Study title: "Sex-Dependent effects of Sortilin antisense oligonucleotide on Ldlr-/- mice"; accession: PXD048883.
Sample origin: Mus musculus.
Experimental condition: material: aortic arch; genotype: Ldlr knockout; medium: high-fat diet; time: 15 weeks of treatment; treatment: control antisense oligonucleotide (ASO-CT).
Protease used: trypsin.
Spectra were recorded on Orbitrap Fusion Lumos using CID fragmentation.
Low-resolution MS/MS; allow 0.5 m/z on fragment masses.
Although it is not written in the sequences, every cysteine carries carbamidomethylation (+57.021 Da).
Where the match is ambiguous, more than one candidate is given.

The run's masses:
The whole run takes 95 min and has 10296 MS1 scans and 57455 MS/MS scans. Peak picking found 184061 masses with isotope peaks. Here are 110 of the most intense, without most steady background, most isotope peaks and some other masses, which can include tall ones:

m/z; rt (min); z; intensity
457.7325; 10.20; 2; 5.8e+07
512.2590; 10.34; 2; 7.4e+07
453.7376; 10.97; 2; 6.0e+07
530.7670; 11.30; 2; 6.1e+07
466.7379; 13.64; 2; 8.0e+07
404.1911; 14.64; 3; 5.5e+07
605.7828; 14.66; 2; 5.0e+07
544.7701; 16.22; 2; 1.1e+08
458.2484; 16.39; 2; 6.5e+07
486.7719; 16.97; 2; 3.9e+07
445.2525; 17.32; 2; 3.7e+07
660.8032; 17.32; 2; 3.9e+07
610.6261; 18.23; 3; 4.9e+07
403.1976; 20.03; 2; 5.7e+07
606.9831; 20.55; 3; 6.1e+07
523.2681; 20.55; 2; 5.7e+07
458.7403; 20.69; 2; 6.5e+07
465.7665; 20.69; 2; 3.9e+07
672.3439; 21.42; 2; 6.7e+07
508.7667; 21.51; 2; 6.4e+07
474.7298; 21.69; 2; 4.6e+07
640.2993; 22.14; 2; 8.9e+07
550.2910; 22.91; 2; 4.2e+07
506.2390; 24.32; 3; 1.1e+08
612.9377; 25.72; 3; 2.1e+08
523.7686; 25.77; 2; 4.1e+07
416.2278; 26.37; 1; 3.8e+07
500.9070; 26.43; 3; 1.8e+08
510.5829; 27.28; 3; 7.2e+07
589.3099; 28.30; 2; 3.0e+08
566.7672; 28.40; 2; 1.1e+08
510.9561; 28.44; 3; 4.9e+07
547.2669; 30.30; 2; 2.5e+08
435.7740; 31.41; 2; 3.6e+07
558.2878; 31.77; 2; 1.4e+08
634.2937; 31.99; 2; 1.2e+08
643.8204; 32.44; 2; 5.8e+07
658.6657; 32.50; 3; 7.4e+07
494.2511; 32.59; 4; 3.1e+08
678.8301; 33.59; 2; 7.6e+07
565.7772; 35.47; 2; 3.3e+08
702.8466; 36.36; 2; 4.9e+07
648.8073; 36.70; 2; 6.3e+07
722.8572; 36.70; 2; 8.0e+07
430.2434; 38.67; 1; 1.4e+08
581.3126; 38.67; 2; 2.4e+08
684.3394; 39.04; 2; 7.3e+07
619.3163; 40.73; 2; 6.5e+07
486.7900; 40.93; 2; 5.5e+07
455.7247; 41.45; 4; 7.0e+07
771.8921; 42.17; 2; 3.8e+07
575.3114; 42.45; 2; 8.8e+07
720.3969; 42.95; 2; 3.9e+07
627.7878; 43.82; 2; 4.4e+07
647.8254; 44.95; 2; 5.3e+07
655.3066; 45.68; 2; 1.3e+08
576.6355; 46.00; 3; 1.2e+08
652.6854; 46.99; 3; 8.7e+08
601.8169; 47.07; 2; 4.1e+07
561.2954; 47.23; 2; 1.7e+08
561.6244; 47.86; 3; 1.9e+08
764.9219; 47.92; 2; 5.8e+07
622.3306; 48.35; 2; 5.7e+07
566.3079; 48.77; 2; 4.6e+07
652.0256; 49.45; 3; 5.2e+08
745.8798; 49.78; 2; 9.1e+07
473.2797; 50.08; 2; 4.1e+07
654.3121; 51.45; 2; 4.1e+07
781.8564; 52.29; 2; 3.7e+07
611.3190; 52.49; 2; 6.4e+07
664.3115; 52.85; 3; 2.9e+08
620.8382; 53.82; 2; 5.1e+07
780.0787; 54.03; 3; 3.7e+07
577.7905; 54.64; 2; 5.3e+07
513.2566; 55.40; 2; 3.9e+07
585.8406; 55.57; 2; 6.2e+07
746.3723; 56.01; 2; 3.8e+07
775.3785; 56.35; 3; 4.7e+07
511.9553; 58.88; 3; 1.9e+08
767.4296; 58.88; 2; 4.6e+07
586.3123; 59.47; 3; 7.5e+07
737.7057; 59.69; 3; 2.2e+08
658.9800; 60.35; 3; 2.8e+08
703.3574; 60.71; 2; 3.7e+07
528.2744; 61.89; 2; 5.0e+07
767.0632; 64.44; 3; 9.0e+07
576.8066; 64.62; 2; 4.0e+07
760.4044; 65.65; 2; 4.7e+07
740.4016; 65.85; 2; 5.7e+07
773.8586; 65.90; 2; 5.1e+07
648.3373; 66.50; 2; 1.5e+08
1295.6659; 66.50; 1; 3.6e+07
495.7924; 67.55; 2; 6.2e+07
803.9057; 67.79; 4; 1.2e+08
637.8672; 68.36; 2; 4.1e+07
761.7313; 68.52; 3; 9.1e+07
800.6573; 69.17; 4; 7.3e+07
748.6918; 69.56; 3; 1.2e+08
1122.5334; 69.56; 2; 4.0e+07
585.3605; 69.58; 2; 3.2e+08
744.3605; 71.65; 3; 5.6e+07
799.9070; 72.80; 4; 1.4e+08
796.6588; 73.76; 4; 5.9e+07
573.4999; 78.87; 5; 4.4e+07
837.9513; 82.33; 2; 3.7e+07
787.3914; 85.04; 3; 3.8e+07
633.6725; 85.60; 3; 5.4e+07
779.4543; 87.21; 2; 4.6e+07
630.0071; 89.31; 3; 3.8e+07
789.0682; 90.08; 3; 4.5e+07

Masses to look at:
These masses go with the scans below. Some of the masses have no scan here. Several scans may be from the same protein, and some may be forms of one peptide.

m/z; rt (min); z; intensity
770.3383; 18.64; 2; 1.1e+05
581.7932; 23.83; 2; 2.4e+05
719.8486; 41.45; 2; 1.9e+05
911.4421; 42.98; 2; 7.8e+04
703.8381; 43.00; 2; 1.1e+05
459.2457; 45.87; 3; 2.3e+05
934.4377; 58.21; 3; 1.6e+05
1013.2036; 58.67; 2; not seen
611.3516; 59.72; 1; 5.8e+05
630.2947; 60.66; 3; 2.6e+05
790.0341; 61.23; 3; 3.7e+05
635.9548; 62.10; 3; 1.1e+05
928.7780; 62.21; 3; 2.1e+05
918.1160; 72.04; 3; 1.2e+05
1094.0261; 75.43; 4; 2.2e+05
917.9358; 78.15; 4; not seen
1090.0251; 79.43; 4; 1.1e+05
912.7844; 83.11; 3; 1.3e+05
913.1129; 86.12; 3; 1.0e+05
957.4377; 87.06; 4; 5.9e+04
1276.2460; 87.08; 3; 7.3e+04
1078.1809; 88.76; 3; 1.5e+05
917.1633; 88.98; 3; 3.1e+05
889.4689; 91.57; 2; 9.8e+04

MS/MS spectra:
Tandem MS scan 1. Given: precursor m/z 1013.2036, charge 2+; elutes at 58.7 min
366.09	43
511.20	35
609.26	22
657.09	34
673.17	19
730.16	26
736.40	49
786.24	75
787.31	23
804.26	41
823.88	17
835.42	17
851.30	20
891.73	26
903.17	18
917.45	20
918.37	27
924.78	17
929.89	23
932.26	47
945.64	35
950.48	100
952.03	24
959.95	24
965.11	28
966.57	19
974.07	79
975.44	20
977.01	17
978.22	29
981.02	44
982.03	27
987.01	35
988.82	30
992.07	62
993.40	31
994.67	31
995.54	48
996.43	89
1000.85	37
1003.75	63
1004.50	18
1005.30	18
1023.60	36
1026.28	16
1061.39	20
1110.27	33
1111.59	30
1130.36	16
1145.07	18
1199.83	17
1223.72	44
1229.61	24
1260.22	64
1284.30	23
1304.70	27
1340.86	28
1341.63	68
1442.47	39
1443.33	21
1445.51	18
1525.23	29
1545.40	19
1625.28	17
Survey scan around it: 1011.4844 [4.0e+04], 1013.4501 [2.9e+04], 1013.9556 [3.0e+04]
Suggested sequence: unassigned

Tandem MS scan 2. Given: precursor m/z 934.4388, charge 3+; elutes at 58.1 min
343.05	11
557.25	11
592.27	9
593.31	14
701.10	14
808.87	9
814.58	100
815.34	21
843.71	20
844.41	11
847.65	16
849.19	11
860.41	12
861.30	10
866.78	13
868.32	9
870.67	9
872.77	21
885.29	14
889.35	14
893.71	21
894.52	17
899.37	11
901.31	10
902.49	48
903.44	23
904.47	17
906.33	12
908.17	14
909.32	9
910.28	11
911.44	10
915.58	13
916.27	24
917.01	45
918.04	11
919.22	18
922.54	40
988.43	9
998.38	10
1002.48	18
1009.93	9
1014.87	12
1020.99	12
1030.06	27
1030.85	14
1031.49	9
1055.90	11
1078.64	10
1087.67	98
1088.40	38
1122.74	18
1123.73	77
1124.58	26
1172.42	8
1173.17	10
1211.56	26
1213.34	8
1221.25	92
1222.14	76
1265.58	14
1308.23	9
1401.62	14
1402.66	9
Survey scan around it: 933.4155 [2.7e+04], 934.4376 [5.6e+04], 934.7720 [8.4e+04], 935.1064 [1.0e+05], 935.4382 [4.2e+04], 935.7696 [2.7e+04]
Suggested sequence: VSSSPVAN(deam)GM(ox)ASGSSTVSFSHTLPDFSK, 0.85
Interpreted peaks: 593.31 is y5; 1031.49 is y9; 1265.58 is y11 +SF; 849.19 is y16^2+; 1030.06 is y20^2+; 1087.67 is y21^2+ +N(deam); 1172.42 is y23^2+ +VA; 1221.25 is y24^2+ +P; 814.58 is y24^3+; 843.71 is y25^3+ +S; 1308.23 is y26^2+ +S; 557.25 is b6; 998.38 is b21^2+; 1088.40 is b12-NH3

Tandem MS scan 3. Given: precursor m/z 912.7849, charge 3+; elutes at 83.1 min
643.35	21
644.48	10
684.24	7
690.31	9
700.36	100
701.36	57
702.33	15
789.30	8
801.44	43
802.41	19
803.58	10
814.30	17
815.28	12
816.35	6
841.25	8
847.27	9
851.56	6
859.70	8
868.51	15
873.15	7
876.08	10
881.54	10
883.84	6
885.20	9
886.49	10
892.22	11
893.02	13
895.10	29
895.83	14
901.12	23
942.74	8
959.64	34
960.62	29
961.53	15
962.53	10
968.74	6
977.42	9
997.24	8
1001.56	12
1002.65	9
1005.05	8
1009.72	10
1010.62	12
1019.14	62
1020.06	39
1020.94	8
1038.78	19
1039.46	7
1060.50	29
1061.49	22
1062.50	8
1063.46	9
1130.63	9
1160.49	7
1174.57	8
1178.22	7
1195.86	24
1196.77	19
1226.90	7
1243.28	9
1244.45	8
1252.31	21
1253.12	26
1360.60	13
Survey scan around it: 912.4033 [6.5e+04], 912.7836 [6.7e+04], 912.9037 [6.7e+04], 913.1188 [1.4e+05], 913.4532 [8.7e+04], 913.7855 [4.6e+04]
Suggested sequence: QGAACNVLFVNSVDMESLTGPQAISK, 0.90
Interpreted peaks: 643.35 is y6; 700.36 is y7 +G; 801.44 is y8 +T; 1001.56 is y10 +SL; 1130.63 is y11 +E; 814.30 is b8; 1060.50 is b10 +FV; 1174.57 is b11 +N; 1360.60 is b13 +SV; 868.51 is b16^2+ +DME; 1019.14 is b19^2+ +SLT; 1160.49 is b22^2+ +GPQ; 1252.31 is b24^2+ +AI; 684.24 is b7-NH3; 959.64 is b18-H2O^2+; 644.48 is y6 13C; 802.41 is y8 13C; 1002.65 is y10 13C; 1061.49 is b10 13C

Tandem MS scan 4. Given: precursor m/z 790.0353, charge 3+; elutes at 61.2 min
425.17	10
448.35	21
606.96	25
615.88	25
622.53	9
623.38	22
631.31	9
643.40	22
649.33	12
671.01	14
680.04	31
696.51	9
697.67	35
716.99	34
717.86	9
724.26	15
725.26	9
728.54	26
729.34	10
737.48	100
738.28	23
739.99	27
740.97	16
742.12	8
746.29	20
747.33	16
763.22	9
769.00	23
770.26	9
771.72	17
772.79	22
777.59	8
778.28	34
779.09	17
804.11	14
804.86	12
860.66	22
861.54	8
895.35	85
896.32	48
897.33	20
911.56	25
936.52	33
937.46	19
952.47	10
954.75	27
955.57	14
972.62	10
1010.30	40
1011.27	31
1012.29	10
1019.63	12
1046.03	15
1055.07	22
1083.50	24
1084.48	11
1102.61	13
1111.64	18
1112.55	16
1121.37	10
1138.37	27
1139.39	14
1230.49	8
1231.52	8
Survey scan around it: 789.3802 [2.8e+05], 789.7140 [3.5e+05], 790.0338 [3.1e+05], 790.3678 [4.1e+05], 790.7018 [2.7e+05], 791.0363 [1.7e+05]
Suggested sequence: ILAHLTGTEFM(ox)QDPDEEFMK, 0.90
Interpreted peaks: 425.17 is y3 +FMK; 895.35 is y7; 1010.30 is y8 +D; 1138.37 is y9 +Q; 643.40 is y10^2+ +M(ox); 716.99 is y11^2+ +F; 649.33 is b6; 936.52 is b9 +GTE; 1083.50 is b10 +F; 1230.49 is b11 +M(ox); 615.88 is b11^2+; 680.04 is b12^2+ +Q; 737.48 is b13^2+ +D; 972.62 is b17^2+; 1046.03 is b18^2+ +F; 1111.64 is b19^2+ +M; 1121.37 is y9-NH3; 631.31 is b6-H2O; 1102.61 is b19-H2O^2+; 896.32 is y7 13C; 937.46 is b9 13C; 1011.27 is y8 13C; 1084.48 is b10 13C; 1139.39 is y9 13C

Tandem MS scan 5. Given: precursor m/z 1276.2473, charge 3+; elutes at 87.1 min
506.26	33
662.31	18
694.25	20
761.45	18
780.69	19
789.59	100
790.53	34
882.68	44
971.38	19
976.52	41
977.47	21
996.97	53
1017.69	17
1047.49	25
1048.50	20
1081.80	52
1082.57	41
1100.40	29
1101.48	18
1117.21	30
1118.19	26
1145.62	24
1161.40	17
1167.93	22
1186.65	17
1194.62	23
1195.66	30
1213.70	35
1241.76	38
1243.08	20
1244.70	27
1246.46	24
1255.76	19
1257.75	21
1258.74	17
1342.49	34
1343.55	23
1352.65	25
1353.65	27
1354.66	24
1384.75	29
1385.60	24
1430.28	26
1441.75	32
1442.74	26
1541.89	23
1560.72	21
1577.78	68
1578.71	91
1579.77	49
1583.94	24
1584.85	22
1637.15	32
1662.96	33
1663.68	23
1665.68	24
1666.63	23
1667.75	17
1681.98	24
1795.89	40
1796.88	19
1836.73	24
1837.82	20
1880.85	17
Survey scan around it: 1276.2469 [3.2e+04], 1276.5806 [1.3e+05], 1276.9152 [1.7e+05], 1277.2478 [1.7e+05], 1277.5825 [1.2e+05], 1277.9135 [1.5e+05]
Suggested sequence: QAIDDDCNQTGQM(ox)TAGLLDWPQGTFASQVTLEGDK, 0.90
Interpreted peaks: 662.31 is y6; 761.45 is y7 +V; 976.52 is y9 +SQ; 1047.49 is y10 +A; 1194.62 is y11 +F; 1352.65 is y13 +GT; 1577.78 is y15 +PQ; 789.59 is y15^2+; 882.68 is y16^2+ +W; 996.97 is y18^2+ +LD; 1081.80 is y20^2+ +GL; 1117.21 is y21^2+ +A; 1167.93 is y22^2+ +T; 1161.40 is b10; 1665.68 is b15; 1560.72 is y15-NH3; 1257.75 is b23-H2O^2+; 977.47 is y9 13C; 1048.50 is y10 13C; 1666.63 is b15 13C

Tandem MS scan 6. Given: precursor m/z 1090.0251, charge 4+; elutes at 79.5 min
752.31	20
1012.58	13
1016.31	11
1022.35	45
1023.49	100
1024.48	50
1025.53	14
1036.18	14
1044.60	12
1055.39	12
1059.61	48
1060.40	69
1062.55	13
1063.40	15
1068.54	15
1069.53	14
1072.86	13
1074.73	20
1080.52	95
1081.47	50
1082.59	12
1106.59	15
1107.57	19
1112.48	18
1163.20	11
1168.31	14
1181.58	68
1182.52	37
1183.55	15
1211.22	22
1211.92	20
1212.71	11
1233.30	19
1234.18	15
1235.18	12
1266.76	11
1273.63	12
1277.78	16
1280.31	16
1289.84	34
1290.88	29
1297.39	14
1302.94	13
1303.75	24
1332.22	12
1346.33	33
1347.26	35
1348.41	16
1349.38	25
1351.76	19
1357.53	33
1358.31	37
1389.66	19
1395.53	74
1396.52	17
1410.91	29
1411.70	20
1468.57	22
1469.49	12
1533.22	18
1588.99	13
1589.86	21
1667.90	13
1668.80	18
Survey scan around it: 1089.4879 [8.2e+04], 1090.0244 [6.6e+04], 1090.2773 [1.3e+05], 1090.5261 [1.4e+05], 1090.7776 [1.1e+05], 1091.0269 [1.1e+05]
Suggested sequence: VYQDMNQPLSHYLVSSSHNTYLLEDQLTGPSSTEAYIR, 0.90
Interpreted peaks: 752.31 is y6; 1023.49 is y9 +PSS; 1080.52 is y10 +G; 1181.58 is y11 +T; 1589.86 is b13; 1233.30 is b21^2+; 1289.84 is b22^2+ +L; 1346.33 is b23^2+ +L; 1410.91 is b24^2+ +E; 1588.99 is b27^2+ +DQL; 1059.61 is b27^3+; 1667.90 is b29^2+ +TG; 1357.53 is b36^3+; 1062.55 is y10-H2O; 1024.48 is y9 13C; 1081.47 is y10 13C; 1182.52 is y11 13C

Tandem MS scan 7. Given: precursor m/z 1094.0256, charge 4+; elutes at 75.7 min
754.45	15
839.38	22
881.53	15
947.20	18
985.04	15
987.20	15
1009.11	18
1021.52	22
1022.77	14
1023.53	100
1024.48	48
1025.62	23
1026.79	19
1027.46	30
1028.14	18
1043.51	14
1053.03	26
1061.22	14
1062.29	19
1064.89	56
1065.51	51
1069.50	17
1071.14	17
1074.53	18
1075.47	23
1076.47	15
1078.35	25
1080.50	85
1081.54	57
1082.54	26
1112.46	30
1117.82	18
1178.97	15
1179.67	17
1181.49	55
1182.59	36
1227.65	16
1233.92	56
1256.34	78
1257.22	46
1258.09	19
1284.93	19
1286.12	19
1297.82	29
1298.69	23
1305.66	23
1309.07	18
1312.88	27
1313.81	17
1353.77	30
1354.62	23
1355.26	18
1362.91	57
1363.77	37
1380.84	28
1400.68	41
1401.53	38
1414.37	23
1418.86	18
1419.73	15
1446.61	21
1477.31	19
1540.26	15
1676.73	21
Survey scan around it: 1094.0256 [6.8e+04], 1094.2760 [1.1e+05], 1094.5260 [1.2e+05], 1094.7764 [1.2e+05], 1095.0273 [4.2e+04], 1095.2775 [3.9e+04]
Against scan 6, this peptide measures about 16.00 Da heavier. Recurring here: scan 6's y9, y10 and y11. Shifted by that mass, divided by the ion's charge: that scan's b22^2+ to 1297.82, b24^2+ to 1418.86, b27^3+ to 1064.89, b36^3+ to 1362.91.
Suggested sequence: VYQDM(ox)NQPLSHYLVSSSHNTYLLEDQLTGPSSTEAYIR, 0.90
Interpreted peaks: 839.38 is y7; 1023.53 is y9 +PS; 1080.50 is y10 +G; 1181.49 is y11 +T; 947.20 is y17^2+; 1297.82 is b22^2+; 1418.86 is b24^2+ +LE; 1540.26 is b26^2+ +DQ; 1027.46 is b26^3+; 1064.89 is b27^3+ +L; 1117.82 is b29^3+ +TG; 1362.91 is b36^3+; 1400.68 is b37^3+ +I; 1024.48 is y9 13C; 1081.54 is y10 13C; 1182.59 is y11 13C

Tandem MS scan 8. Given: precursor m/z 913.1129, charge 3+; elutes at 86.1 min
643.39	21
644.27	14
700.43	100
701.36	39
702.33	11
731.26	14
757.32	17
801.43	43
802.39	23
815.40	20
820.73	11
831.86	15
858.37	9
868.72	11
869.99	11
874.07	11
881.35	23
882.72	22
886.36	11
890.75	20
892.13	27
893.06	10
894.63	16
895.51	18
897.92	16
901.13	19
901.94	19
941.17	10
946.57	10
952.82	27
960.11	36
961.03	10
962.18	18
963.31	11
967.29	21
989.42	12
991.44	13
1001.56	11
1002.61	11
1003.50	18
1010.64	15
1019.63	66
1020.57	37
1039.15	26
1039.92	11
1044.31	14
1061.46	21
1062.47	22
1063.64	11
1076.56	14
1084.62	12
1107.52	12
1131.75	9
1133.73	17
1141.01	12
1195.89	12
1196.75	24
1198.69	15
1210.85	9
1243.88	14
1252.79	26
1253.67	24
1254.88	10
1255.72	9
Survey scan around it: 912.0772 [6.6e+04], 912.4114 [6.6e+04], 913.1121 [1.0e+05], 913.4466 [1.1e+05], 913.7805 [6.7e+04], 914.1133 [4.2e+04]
Compared with scan 3, the neutral mass is about 0.98 Da heavier. Recurring here: that scan's b19^2+, b24^2+, y6, y7, y8 and y10.
Suggested sequence: QGAACN(deam)VLFVNSVDMESLTGPQAISK, 0.65; else Q(deam)GAACNVLFVNSVDMESLTGPQAISK, 0.20
These differ only in where the modification sits.
Interpreted peaks, assuming the first: 643.39 is y6; 700.43 is y7 +G; 801.43 is y8 +T; 1001.56 is y10 +SL; 962.18 is y18^2+; 815.40 is b8; 1061.46 is b10 +FV; 1019.63 is b19^2+; 1252.79 is b24^2+; 960.11 is b18-H2O^2+; 701.36 is y7 13C; 802.39 is y8 13C

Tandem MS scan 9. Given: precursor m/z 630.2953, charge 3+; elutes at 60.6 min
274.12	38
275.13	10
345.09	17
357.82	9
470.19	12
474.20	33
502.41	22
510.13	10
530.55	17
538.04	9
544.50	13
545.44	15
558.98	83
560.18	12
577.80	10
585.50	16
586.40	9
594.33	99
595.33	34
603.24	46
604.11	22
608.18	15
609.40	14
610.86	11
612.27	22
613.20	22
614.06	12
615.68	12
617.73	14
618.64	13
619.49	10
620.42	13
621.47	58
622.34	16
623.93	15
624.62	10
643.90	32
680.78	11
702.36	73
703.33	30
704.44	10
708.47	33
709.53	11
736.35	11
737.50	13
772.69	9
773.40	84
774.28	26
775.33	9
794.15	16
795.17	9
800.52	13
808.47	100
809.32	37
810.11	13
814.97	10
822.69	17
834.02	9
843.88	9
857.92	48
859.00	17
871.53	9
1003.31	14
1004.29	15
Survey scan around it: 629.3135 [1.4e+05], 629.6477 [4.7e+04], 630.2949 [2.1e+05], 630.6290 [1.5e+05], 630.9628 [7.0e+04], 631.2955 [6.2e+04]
Suggested sequence: HSMNPFCEIAVEEAVR, 0.99
Interpreted peaks: 274.12 is y2 +VR; 345.09 is y3 +A; 474.20 is y4 +E; 603.24 is y5 +E; 702.36 is y6 +V; 773.40 is y7 +A; 470.19 is b4; 357.82 is b6^2+ +PF; 1003.31 is b8 +CE; 502.41 is b8^2+; 558.98 is b9^2+ +I; 594.33 is b10^2+ +A; 643.90 is b11^2+ +V; 708.47 is b12^2+ +E; 772.69 is b13^2+ +E; 808.47 is b14^2+ +A; 857.92 is b15^2+ +V; 604.11 is y5 13C; 703.33 is y6 13C; 774.28 is y7 13C

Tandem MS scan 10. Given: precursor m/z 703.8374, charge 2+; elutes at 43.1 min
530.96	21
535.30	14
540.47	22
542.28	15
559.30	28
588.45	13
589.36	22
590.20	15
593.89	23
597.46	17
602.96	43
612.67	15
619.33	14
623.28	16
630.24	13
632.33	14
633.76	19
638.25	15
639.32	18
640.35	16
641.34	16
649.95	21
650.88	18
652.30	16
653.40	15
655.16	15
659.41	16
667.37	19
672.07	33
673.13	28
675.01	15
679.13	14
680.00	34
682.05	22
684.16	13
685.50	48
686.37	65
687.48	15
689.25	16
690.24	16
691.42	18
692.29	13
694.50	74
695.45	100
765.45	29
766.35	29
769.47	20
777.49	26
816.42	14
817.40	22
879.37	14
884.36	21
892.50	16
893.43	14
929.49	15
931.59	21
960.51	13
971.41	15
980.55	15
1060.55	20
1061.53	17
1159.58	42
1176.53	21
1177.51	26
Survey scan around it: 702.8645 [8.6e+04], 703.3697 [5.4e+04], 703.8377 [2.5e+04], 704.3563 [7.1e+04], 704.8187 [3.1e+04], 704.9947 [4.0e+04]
Suggested sequence: DSSGPAN(deam)STTDLLK, 0.98
Interpreted peaks: 589.36 is y5; 777.49 is y7 +ST; 892.50 is y8 +N(deam); 1060.55 is y10 +PA; 530.96 is y10^2+; 602.96 is y12^2+ +SG; 630.24 is b7; 694.50 is parent-H2O^2+; 1061.53 is y10 13C

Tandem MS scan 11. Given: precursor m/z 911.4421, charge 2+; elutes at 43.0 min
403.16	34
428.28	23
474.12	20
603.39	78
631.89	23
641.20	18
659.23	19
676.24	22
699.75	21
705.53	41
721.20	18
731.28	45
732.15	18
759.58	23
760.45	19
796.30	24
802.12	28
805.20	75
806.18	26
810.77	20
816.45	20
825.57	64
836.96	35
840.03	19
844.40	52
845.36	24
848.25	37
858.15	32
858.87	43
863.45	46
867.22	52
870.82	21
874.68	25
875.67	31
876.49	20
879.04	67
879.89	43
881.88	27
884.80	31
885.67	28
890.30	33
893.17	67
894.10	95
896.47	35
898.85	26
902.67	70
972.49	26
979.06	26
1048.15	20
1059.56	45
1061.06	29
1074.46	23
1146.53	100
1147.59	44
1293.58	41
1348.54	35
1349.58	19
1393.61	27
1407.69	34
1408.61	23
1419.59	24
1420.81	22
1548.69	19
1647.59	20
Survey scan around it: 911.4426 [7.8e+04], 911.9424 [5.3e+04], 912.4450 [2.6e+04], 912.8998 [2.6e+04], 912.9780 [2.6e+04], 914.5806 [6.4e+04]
Suggested sequence: TANQNFSSQLQEAEVR, 0.99
Interpreted peaks: 403.16 is y3 +EVR; 474.12 is y4 +A; 603.39 is y5 +E; 731.28 is y6 +Q; 844.40 is y7 +L; 972.49 is y8 +Q; 1059.56 is y9 +S; 1146.53 is y10 +S; 1293.58 is y11 +F; 1407.69 is y12 +N; 825.57 is y14^2+ +NQ; 676.24 is b6; 1348.54 is b12; 1419.59 is b13 +A; 1548.69 is b14 +E; 1647.59 is b15 +V; 816.45 is y14-H2O^2+; 659.23 is b6-NH3; 1074.46 is b10-NH3; 902.67 is parent-H2O^2+; 732.15 is y6 13C; 845.36 is y7 13C; 1147.59 is y10 13C; 1349.58 is b12 13C; 1408.61 is y12 13C

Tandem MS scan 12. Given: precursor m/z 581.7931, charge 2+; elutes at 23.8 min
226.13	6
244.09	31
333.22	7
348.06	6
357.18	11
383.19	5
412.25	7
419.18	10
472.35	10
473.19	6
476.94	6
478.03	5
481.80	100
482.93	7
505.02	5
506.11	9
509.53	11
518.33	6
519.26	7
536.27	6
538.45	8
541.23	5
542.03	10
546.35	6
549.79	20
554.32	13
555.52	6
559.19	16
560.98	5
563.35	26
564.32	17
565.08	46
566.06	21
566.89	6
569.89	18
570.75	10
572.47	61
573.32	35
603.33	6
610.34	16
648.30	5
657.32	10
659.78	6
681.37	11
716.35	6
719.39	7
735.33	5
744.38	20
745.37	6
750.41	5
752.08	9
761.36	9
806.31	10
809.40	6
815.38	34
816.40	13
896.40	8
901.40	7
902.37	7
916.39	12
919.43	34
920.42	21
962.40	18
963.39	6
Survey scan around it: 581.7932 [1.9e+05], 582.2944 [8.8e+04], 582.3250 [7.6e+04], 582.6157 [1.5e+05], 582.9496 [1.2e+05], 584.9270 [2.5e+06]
Suggested sequence: SLM(ox)ASDGQLPK, 0.99
Interpreted peaks: 244.09 is y2 +PK; 357.18 is y3 +L; 657.32 is y6 +DGQ; 744.38 is y7 +S; 815.38 is y8 +A; 962.40 is y9 +M(ox); 481.80 is y9^2+; 348.06 is b3 +SLM(ox); 419.18 is b4 +A; 506.11 is b5 +S; 806.31 is b8 +DGQ; 919.43 is b9 +L; 226.13 is y2-H2O; 603.33 is b6-H2O; 901.40 is b9-H2O; 572.47 is parent-H2O^2+; 745.37 is y7 13C; 816.40 is y8 13C; 920.42 is b9 13C; 963.39 is y9 13C

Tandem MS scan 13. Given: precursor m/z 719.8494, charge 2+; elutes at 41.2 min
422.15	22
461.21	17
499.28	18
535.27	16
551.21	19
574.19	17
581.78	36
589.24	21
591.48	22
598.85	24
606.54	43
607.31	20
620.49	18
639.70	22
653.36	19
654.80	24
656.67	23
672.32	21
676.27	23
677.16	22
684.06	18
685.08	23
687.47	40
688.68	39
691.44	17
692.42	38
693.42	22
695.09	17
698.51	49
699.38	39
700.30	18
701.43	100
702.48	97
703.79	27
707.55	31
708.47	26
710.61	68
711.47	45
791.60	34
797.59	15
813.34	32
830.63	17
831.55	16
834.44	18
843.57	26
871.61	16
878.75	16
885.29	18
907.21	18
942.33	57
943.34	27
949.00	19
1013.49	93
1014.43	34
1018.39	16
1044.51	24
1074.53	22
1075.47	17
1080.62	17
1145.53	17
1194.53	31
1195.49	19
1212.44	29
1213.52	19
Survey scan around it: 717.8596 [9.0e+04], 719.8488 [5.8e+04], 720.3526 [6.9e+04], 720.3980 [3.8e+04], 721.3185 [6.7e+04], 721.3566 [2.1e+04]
Suggested sequence: LLAQAEDFEQM(ox)K, 0.99
Interpreted peaks: 422.15 is y3 +QM(ox)K; 551.21 is y4 +E; 698.51 is y5 +F; 813.34 is y6 +D; 942.33 is y7 +E; 1013.49 is y8 +A; 1212.44 is y10 +AQ; 1145.53 is b10; 710.61 is parent-H2O^2+; 943.34 is y7 13C; 1014.43 is y8 13C; 1213.52 is y10 13C

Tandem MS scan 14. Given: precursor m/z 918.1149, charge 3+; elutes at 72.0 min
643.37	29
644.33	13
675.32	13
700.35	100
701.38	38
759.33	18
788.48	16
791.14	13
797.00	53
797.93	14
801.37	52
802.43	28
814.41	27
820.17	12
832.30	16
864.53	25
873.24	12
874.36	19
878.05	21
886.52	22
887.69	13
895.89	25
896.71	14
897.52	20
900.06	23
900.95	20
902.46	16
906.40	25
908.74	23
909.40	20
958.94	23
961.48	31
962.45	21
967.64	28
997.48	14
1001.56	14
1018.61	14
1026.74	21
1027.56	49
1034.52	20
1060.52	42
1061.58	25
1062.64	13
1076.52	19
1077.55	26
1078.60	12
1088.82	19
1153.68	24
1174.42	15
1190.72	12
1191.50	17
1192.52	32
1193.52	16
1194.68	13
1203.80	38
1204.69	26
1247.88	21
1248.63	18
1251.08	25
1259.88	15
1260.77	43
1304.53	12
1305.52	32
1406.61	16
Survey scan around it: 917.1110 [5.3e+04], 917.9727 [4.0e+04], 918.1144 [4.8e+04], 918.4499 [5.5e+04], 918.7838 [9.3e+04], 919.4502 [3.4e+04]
Relative to scan 3, this peptide measures about 15.99 Da heavier. Recurring here: that scan's b8, b10, y6, y7, y8 and y10.
Suggested sequence: QGAACNVLFVNSVDM(ox)ESLTGPQAISK, 0.90
Interpreted peaks: 643.37 is y6; 700.35 is y7 +G; 801.37 is y8 +T; 1001.56 is y10 +SL; 1026.74 is y19^2+; 1076.52 is y20^2+ +V; 814.41 is b8; 961.48 is b9 +F; 1060.52 is b10 +V; 1203.80 is b23^2+; 897.52 is y9-NH3; 644.33 is y6 13C; 802.43 is y8 13C; 962.45 is b9 13C; 1061.58 is b10 13C

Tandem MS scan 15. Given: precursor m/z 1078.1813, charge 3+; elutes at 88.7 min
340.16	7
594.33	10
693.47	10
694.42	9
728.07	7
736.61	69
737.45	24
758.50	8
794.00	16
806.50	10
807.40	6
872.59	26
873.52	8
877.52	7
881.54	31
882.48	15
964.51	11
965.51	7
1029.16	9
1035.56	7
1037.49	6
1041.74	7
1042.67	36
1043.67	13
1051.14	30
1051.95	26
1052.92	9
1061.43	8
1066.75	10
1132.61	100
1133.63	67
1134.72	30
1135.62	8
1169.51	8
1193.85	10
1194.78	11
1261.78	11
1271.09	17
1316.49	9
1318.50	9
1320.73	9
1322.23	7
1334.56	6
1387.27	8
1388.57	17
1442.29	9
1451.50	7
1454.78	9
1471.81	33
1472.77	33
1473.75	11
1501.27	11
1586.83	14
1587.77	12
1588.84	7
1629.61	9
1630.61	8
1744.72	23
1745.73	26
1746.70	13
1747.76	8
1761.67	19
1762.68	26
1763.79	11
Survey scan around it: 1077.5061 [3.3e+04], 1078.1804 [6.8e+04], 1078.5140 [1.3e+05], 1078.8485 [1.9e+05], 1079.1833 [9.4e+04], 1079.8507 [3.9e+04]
Suggested sequence: QGSTTDN(deam)ACHLFAELDPNQPASAIVNFVSK, 0.75
Interpreted peaks: 594.33 is y5; 693.47 is y6 +V; 806.50 is y7 +I; 877.52 is y8 +A; 964.51 is y9 +S; 1035.56 is y10 +A; 1132.61 is y11 +P; 1471.81 is y14 +PNQ; 736.61 is y14^2+; 1586.83 is y15 +D; 794.00 is y15^2+; 1322.23 is y24^2+; 1761.67 is b16; 881.54 is b16^2+; 1051.14 is b19^2+ +PNQ; 1454.78 is y14-NH3; 1316.49 is b12-NH3; 1744.72 is b16-NH3; 872.59 is b16-H2O^2+; 1261.78 is b24-H2O^2+; 807.40 is y7 13C; 965.51 is y9 13C; 1133.63 is y11 13C; 1587.77 is y15 13C; 1745.73 is b16-NH3 13C

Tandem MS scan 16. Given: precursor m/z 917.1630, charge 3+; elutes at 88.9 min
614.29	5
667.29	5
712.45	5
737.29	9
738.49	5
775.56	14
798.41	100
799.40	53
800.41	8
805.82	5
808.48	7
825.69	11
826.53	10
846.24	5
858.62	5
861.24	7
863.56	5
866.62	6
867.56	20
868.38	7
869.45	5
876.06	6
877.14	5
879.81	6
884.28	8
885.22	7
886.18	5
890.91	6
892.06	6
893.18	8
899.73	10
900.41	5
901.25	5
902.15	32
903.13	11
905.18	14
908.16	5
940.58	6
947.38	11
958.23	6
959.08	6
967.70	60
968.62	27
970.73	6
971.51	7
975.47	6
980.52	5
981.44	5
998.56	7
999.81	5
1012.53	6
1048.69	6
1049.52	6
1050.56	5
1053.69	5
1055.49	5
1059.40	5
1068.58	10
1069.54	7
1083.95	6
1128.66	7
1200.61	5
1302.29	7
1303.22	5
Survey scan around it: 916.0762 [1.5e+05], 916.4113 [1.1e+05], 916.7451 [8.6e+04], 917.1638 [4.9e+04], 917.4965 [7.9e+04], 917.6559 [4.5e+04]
Suggested sequence: AILGPM(ox)LLDQPLDGVTTSLPSPEQLK, 0.90
Interpreted peaks: 614.29 is y5; 798.41 is y7 +PS; 998.56 is y9 +SL; 1200.61 is y11 +TT; 712.45 is b7; 825.69 is b8 +L; 940.58 is b9 +D; 775.56 is b15^2+; 867.56 is b17-H2O^2+; 967.70 is b19-H2O^2+; 1068.58 is b10 or b21^2+; 799.40 is y7 13C

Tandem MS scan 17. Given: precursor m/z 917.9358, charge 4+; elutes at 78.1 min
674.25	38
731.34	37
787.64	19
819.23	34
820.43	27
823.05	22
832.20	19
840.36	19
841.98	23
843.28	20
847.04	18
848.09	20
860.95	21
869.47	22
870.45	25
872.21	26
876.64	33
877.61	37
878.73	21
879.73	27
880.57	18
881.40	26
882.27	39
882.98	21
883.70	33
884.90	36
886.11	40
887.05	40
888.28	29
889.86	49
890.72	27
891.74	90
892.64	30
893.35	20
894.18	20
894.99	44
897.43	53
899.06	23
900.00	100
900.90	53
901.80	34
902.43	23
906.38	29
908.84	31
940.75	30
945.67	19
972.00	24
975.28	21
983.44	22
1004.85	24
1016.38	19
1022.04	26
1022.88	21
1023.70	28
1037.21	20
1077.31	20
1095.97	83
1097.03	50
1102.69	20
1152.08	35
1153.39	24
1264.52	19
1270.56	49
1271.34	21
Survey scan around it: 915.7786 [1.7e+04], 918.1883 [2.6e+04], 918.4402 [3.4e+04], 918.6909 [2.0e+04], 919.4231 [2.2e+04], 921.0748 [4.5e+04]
Suggested sequence: RLDSTGELDNTYIFYTSDNGYHTGQFSLPIDK selected as M+1, 0.60; else RLDSTGELDNTYIFYTSDN(deam)GYHTGQFSLPIDK, 0.05
The 1 Da shift has two readings: isotope or deamidation.
Interpreted peaks, assuming the first: 819.23 is y7; 889.86 is y16^2+; 940.75 is y17^2+ +T; 1022.04 is y18^2+ +Y; 1095.97 is y19^2+ +F; 1152.08 is y20^2+ +I; 945.67 is b16^2+

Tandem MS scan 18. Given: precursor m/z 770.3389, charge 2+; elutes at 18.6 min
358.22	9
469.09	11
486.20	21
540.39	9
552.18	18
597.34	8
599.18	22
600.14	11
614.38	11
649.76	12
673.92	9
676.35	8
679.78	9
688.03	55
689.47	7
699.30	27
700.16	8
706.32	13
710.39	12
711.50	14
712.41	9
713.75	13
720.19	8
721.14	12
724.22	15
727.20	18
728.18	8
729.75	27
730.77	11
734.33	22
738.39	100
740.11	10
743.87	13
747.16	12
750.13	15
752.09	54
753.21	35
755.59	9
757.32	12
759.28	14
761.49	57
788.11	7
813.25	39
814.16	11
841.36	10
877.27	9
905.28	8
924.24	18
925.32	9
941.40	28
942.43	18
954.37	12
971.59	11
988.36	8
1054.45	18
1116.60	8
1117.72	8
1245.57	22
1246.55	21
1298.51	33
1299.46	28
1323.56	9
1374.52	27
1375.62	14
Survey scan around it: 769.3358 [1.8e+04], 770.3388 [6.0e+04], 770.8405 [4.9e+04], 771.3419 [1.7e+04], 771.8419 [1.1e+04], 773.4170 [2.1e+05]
Suggested sequence: QN(deam)IEKMNEEM(ox)EK, 0.30
Interpreted peaks: 552.18 is y4; 1054.45 is y8; 706.32 is y11^2+ +N(deam)IE; 486.20 is b4; 614.38 is b5 +K; 988.36 is b8 +MNE; 469.09 is b4-NH3; 597.34 is b5-NH3; 727.20 is b6-H2O; 841.36 is b7-H2O; 761.49 is parent-H2O^2+

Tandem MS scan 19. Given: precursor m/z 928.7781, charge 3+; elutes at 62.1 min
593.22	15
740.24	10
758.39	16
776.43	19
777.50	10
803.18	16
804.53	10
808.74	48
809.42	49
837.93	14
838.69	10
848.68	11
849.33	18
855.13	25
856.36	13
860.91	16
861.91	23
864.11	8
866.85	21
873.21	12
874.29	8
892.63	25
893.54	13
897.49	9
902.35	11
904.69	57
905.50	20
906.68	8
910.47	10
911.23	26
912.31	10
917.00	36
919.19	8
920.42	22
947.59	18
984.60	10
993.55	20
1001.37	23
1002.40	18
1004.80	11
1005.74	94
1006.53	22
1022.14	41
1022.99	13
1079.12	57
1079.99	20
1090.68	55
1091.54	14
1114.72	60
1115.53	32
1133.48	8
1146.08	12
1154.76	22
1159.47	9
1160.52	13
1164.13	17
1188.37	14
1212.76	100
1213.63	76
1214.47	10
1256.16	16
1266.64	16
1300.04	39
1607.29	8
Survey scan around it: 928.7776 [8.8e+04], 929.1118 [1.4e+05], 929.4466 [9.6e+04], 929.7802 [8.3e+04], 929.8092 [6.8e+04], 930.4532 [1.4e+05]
Relative to scan 2, the neutral mass is about 16.98 Da lighter. Shared peaks include scan 2's y5 and y16^2+. Shifted by that mass, divided by the ion's charge: that scan's y21^2+ to 1079.12, y23^2+ to 1164.13, y24^2+ to 1212.76, y24^3+ to 808.74, y25^3+ to 837.93.
Suggested sequence: VSSSPVANGMASGSSTVSFSHTLPDFSK, 0.90
Interpreted peaks: 593.22 is y5; 849.33 is y16^2+; 892.63 is y17^2+ +S; 993.55 is y19^2+ +MA; 1022.14 is y20^2+ +G; 1079.12 is y21^2+ +N; 1114.72 is y22^2+ +A; 1164.13 is y23^2+ +V; 1212.76 is y24^2+ +P; 808.74 is y24^3+; 1256.16 is y25^2+ +S; 837.93 is y25^3+; 1300.04 is y26^2+ +S; 866.85 is y26^3+; 1001.37 is b11; 1160.52 is y10-H2O; 1002.40 is b11 13C

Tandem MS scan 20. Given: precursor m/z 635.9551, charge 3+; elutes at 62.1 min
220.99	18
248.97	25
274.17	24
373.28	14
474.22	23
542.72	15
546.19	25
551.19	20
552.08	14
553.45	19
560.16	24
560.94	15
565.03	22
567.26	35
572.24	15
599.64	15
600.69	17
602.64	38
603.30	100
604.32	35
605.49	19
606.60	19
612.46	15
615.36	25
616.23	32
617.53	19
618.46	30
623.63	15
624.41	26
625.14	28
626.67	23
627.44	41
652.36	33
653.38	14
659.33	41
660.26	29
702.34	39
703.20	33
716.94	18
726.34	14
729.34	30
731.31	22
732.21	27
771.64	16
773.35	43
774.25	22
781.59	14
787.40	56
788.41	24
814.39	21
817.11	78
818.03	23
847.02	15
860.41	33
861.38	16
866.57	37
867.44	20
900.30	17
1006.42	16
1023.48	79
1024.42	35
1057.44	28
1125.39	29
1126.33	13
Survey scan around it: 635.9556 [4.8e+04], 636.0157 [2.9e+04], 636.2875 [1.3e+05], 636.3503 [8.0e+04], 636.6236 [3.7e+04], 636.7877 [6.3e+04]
Compared with scan 9, the neutral mass is about 16.98 Da heavier. Shared peaks include that scan's y2, y4, y5, y6 and y7. Moved by the same mass, divided by the ion's charge: that scan's b9^2+ to 567.26, b10^2+ to 602.64, b11^2+ to 652.36, b12^2+ to 716.94, b13^2+ to 781.59.
Suggested sequence: HSM(ox)N(deam)PFCEIAVEEAVR, 0.80; else HSMN(deam)P(ox)FCEIAVEEAVR, 0.05
These differ only in where the modification sits.
Interpreted peaks, assuming the first: 274.17 is y2 +VR; 474.22 is y4 +EA; 603.30 is y5 +E; 702.34 is y6 +V; 773.35 is y7 +A; 731.31 is b6; 567.26 is b9^2+ +CEI; 602.64 is b10^2+ +A; 652.36 is b11^2+ +V; 716.94 is b12^2+ +E; 781.59 is b13^2+ +E; 817.11 is b14^2+ +A; 866.57 is b15^2+ +V; 604.32 is y5 13C; 774.25 is y7 13C

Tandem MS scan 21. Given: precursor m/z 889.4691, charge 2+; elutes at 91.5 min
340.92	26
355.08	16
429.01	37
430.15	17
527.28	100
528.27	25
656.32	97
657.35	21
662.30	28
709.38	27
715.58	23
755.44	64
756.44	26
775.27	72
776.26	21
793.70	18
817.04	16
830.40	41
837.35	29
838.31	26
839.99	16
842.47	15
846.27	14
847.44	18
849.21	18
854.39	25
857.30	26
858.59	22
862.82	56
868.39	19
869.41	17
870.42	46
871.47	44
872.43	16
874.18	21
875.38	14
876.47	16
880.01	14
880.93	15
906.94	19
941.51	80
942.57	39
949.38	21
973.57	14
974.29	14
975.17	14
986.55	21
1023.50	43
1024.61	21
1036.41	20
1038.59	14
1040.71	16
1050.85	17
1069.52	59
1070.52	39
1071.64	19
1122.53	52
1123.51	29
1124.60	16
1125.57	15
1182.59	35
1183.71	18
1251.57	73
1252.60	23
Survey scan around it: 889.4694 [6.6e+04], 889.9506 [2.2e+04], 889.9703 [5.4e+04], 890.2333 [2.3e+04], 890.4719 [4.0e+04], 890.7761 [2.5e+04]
Suggested sequence: YVADFLQWVEPIAAR, 0.99
Interpreted peaks: 527.28 is y5; 656.32 is y6 +E; 755.44 is y7 +V; 941.51 is y8 +W; 1069.52 is y9 +Q; 1182.59 is y10 +L; 709.38 is b6; 837.35 is b7 +Q; 1023.50 is b8 +W; 1122.53 is b9 +V; 1251.57 is b10 +E; 528.27 is y5 13C; 657.35 is y6 13C; 756.44 is y7 13C; 942.57 is y8 13C; 1024.61 is b8 13C; 1070.52 is y9 13C; 1123.51 is b9 13C; 1183.71 is y10 13C; 1252.60 is b10 13C

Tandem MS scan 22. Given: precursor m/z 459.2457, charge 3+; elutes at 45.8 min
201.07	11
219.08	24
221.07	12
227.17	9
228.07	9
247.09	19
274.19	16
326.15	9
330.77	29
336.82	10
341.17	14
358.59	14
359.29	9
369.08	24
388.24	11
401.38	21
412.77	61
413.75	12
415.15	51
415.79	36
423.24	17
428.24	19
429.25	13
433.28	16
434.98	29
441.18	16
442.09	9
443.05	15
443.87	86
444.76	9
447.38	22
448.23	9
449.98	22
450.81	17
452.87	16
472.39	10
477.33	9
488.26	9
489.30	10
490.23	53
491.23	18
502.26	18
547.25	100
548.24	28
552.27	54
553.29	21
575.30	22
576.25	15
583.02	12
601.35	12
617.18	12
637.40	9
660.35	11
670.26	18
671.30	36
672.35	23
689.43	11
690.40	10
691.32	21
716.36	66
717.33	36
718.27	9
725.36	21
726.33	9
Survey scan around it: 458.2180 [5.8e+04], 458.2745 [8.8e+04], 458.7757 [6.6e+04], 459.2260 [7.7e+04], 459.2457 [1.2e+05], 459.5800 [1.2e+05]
Suggested sequence: PYIQVDIGGGQTK, 0.90
Interpreted peaks: 433.28 is y4; 490.23 is y5 +G; 547.25 is y6 +G; 274.19 is y6^2+; 660.35 is y7 +I; 330.77 is y7^2+; 388.24 is y8^2+ +D; 502.26 is b4; 601.35 is b5 +V; 716.36 is b6 +D; 415.15 is b7^2+ +I; 443.87 is b8^2+ +G; 472.39 is b9^2+ +G; 491.23 is y5 13C; 548.24 is y6 13C; 717.33 is b6 13C

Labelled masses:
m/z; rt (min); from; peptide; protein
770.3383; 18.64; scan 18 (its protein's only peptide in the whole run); QN(deam)IEKMNEEM(ox)EK (only a guess); Ccdc9, if the peptide is right (rests on one peptide)
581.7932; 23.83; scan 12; SLM(ox)ASDGQLPK; Sspn
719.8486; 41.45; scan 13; LLAQAEDFEQM(ox)K; Atp6v0d2
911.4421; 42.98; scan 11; TANQNFSSQLQEAEVR; Dmpk
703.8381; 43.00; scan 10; DSSGPAN(deam)STTDLLK; Tns1
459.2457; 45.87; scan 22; PYIQVDIGGGQTK; Hspa5
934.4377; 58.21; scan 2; VSSSPVAN(deam)GM(ox)ASGSSTVSFSHTLPDFSK; Tns1
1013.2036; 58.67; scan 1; unassigned; -
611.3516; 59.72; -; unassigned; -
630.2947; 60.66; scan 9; HSMNPFCEIAVEEAVR; Etfb
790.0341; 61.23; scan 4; ILAHLTGTEFM(ox)QDPDEEFMK; Pdlim7
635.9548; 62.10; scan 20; HSM(ox)N(deam)PFCEIAVEEAVR (site uncertain); Etfb
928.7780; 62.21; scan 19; VSSSPVANGMASGSSTVSFSHTLPDFSK; Tns1
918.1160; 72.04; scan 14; QGAACNVLFVNSVDM(ox)ESLTGPQAISK; Tns1
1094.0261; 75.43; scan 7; VYQDM(ox)NQPLSHYLVSSSHNTYLLEDQLTGPSSTEAYIR; Plcd1
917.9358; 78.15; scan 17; RLDSTGELDNTYIFYTSDNGYHTGQFSLPIDK selected as M+1 (uncertain); Gns, if the peptide is right
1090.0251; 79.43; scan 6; VYQDMNQPLSHYLVSSSHNTYLLEDQLTGPSSTEAYIR; Plcd1
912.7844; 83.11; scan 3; QGAACNVLFVNSVDMESLTGPQAISK; Tns1
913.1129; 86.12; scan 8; QGAACN(deam)VLFVNSVDMESLTGPQAISK (site uncertain); Tns1
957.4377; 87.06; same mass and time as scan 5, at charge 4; QAIDDDCNQTGQM(ox)TAGLLDWPQGTFASQVTLEGDK; Etfb
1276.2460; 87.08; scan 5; QAIDDDCNQTGQM(ox)TAGLLDWPQGTFASQVTLEGDK; Etfb
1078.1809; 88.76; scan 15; QGSTTDN(deam)ACHLFAELDPNQPASAIVNFVSK (uncertain); Tns1, if the peptide is right
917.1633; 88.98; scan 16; AILGPM(ox)LLDQPLDGVTTSLPSPEQLK; Plcd1
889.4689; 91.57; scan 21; YVADFLQWVEPIAAR; Dmpk

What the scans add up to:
- Scans 2, 3, 8, 10, 14 and 19: 3 peptides of Tensin-1 (Tns1, E9Q0S6). These scans cover residues 1565-1592 and 1734-1773 of its 1888 residues. Scan 15 may belong here too.
- Scans 5, 9 and 20: 2 peptides of Electron transfer flavoprotein subunit beta (Etfb, Q9DCW4). These scans cover residues 36-51 and 125-159 of its 255 residues.
- Scans 6, 7 and 16: 2 peptides of 1-phosphatidylinositol 4,5-bisphosphate phosphodiesterase delta-1 (Plcd1, Q8R3B1). These scans cover residues 294-331 and 407-432 of its 756 residues.
- Scans 11 and 21: 2 peptides of Myotonin-protein kinase (Dmpk, P54265). These scans cover residues 46-60 and 496-511 of its 631 residues.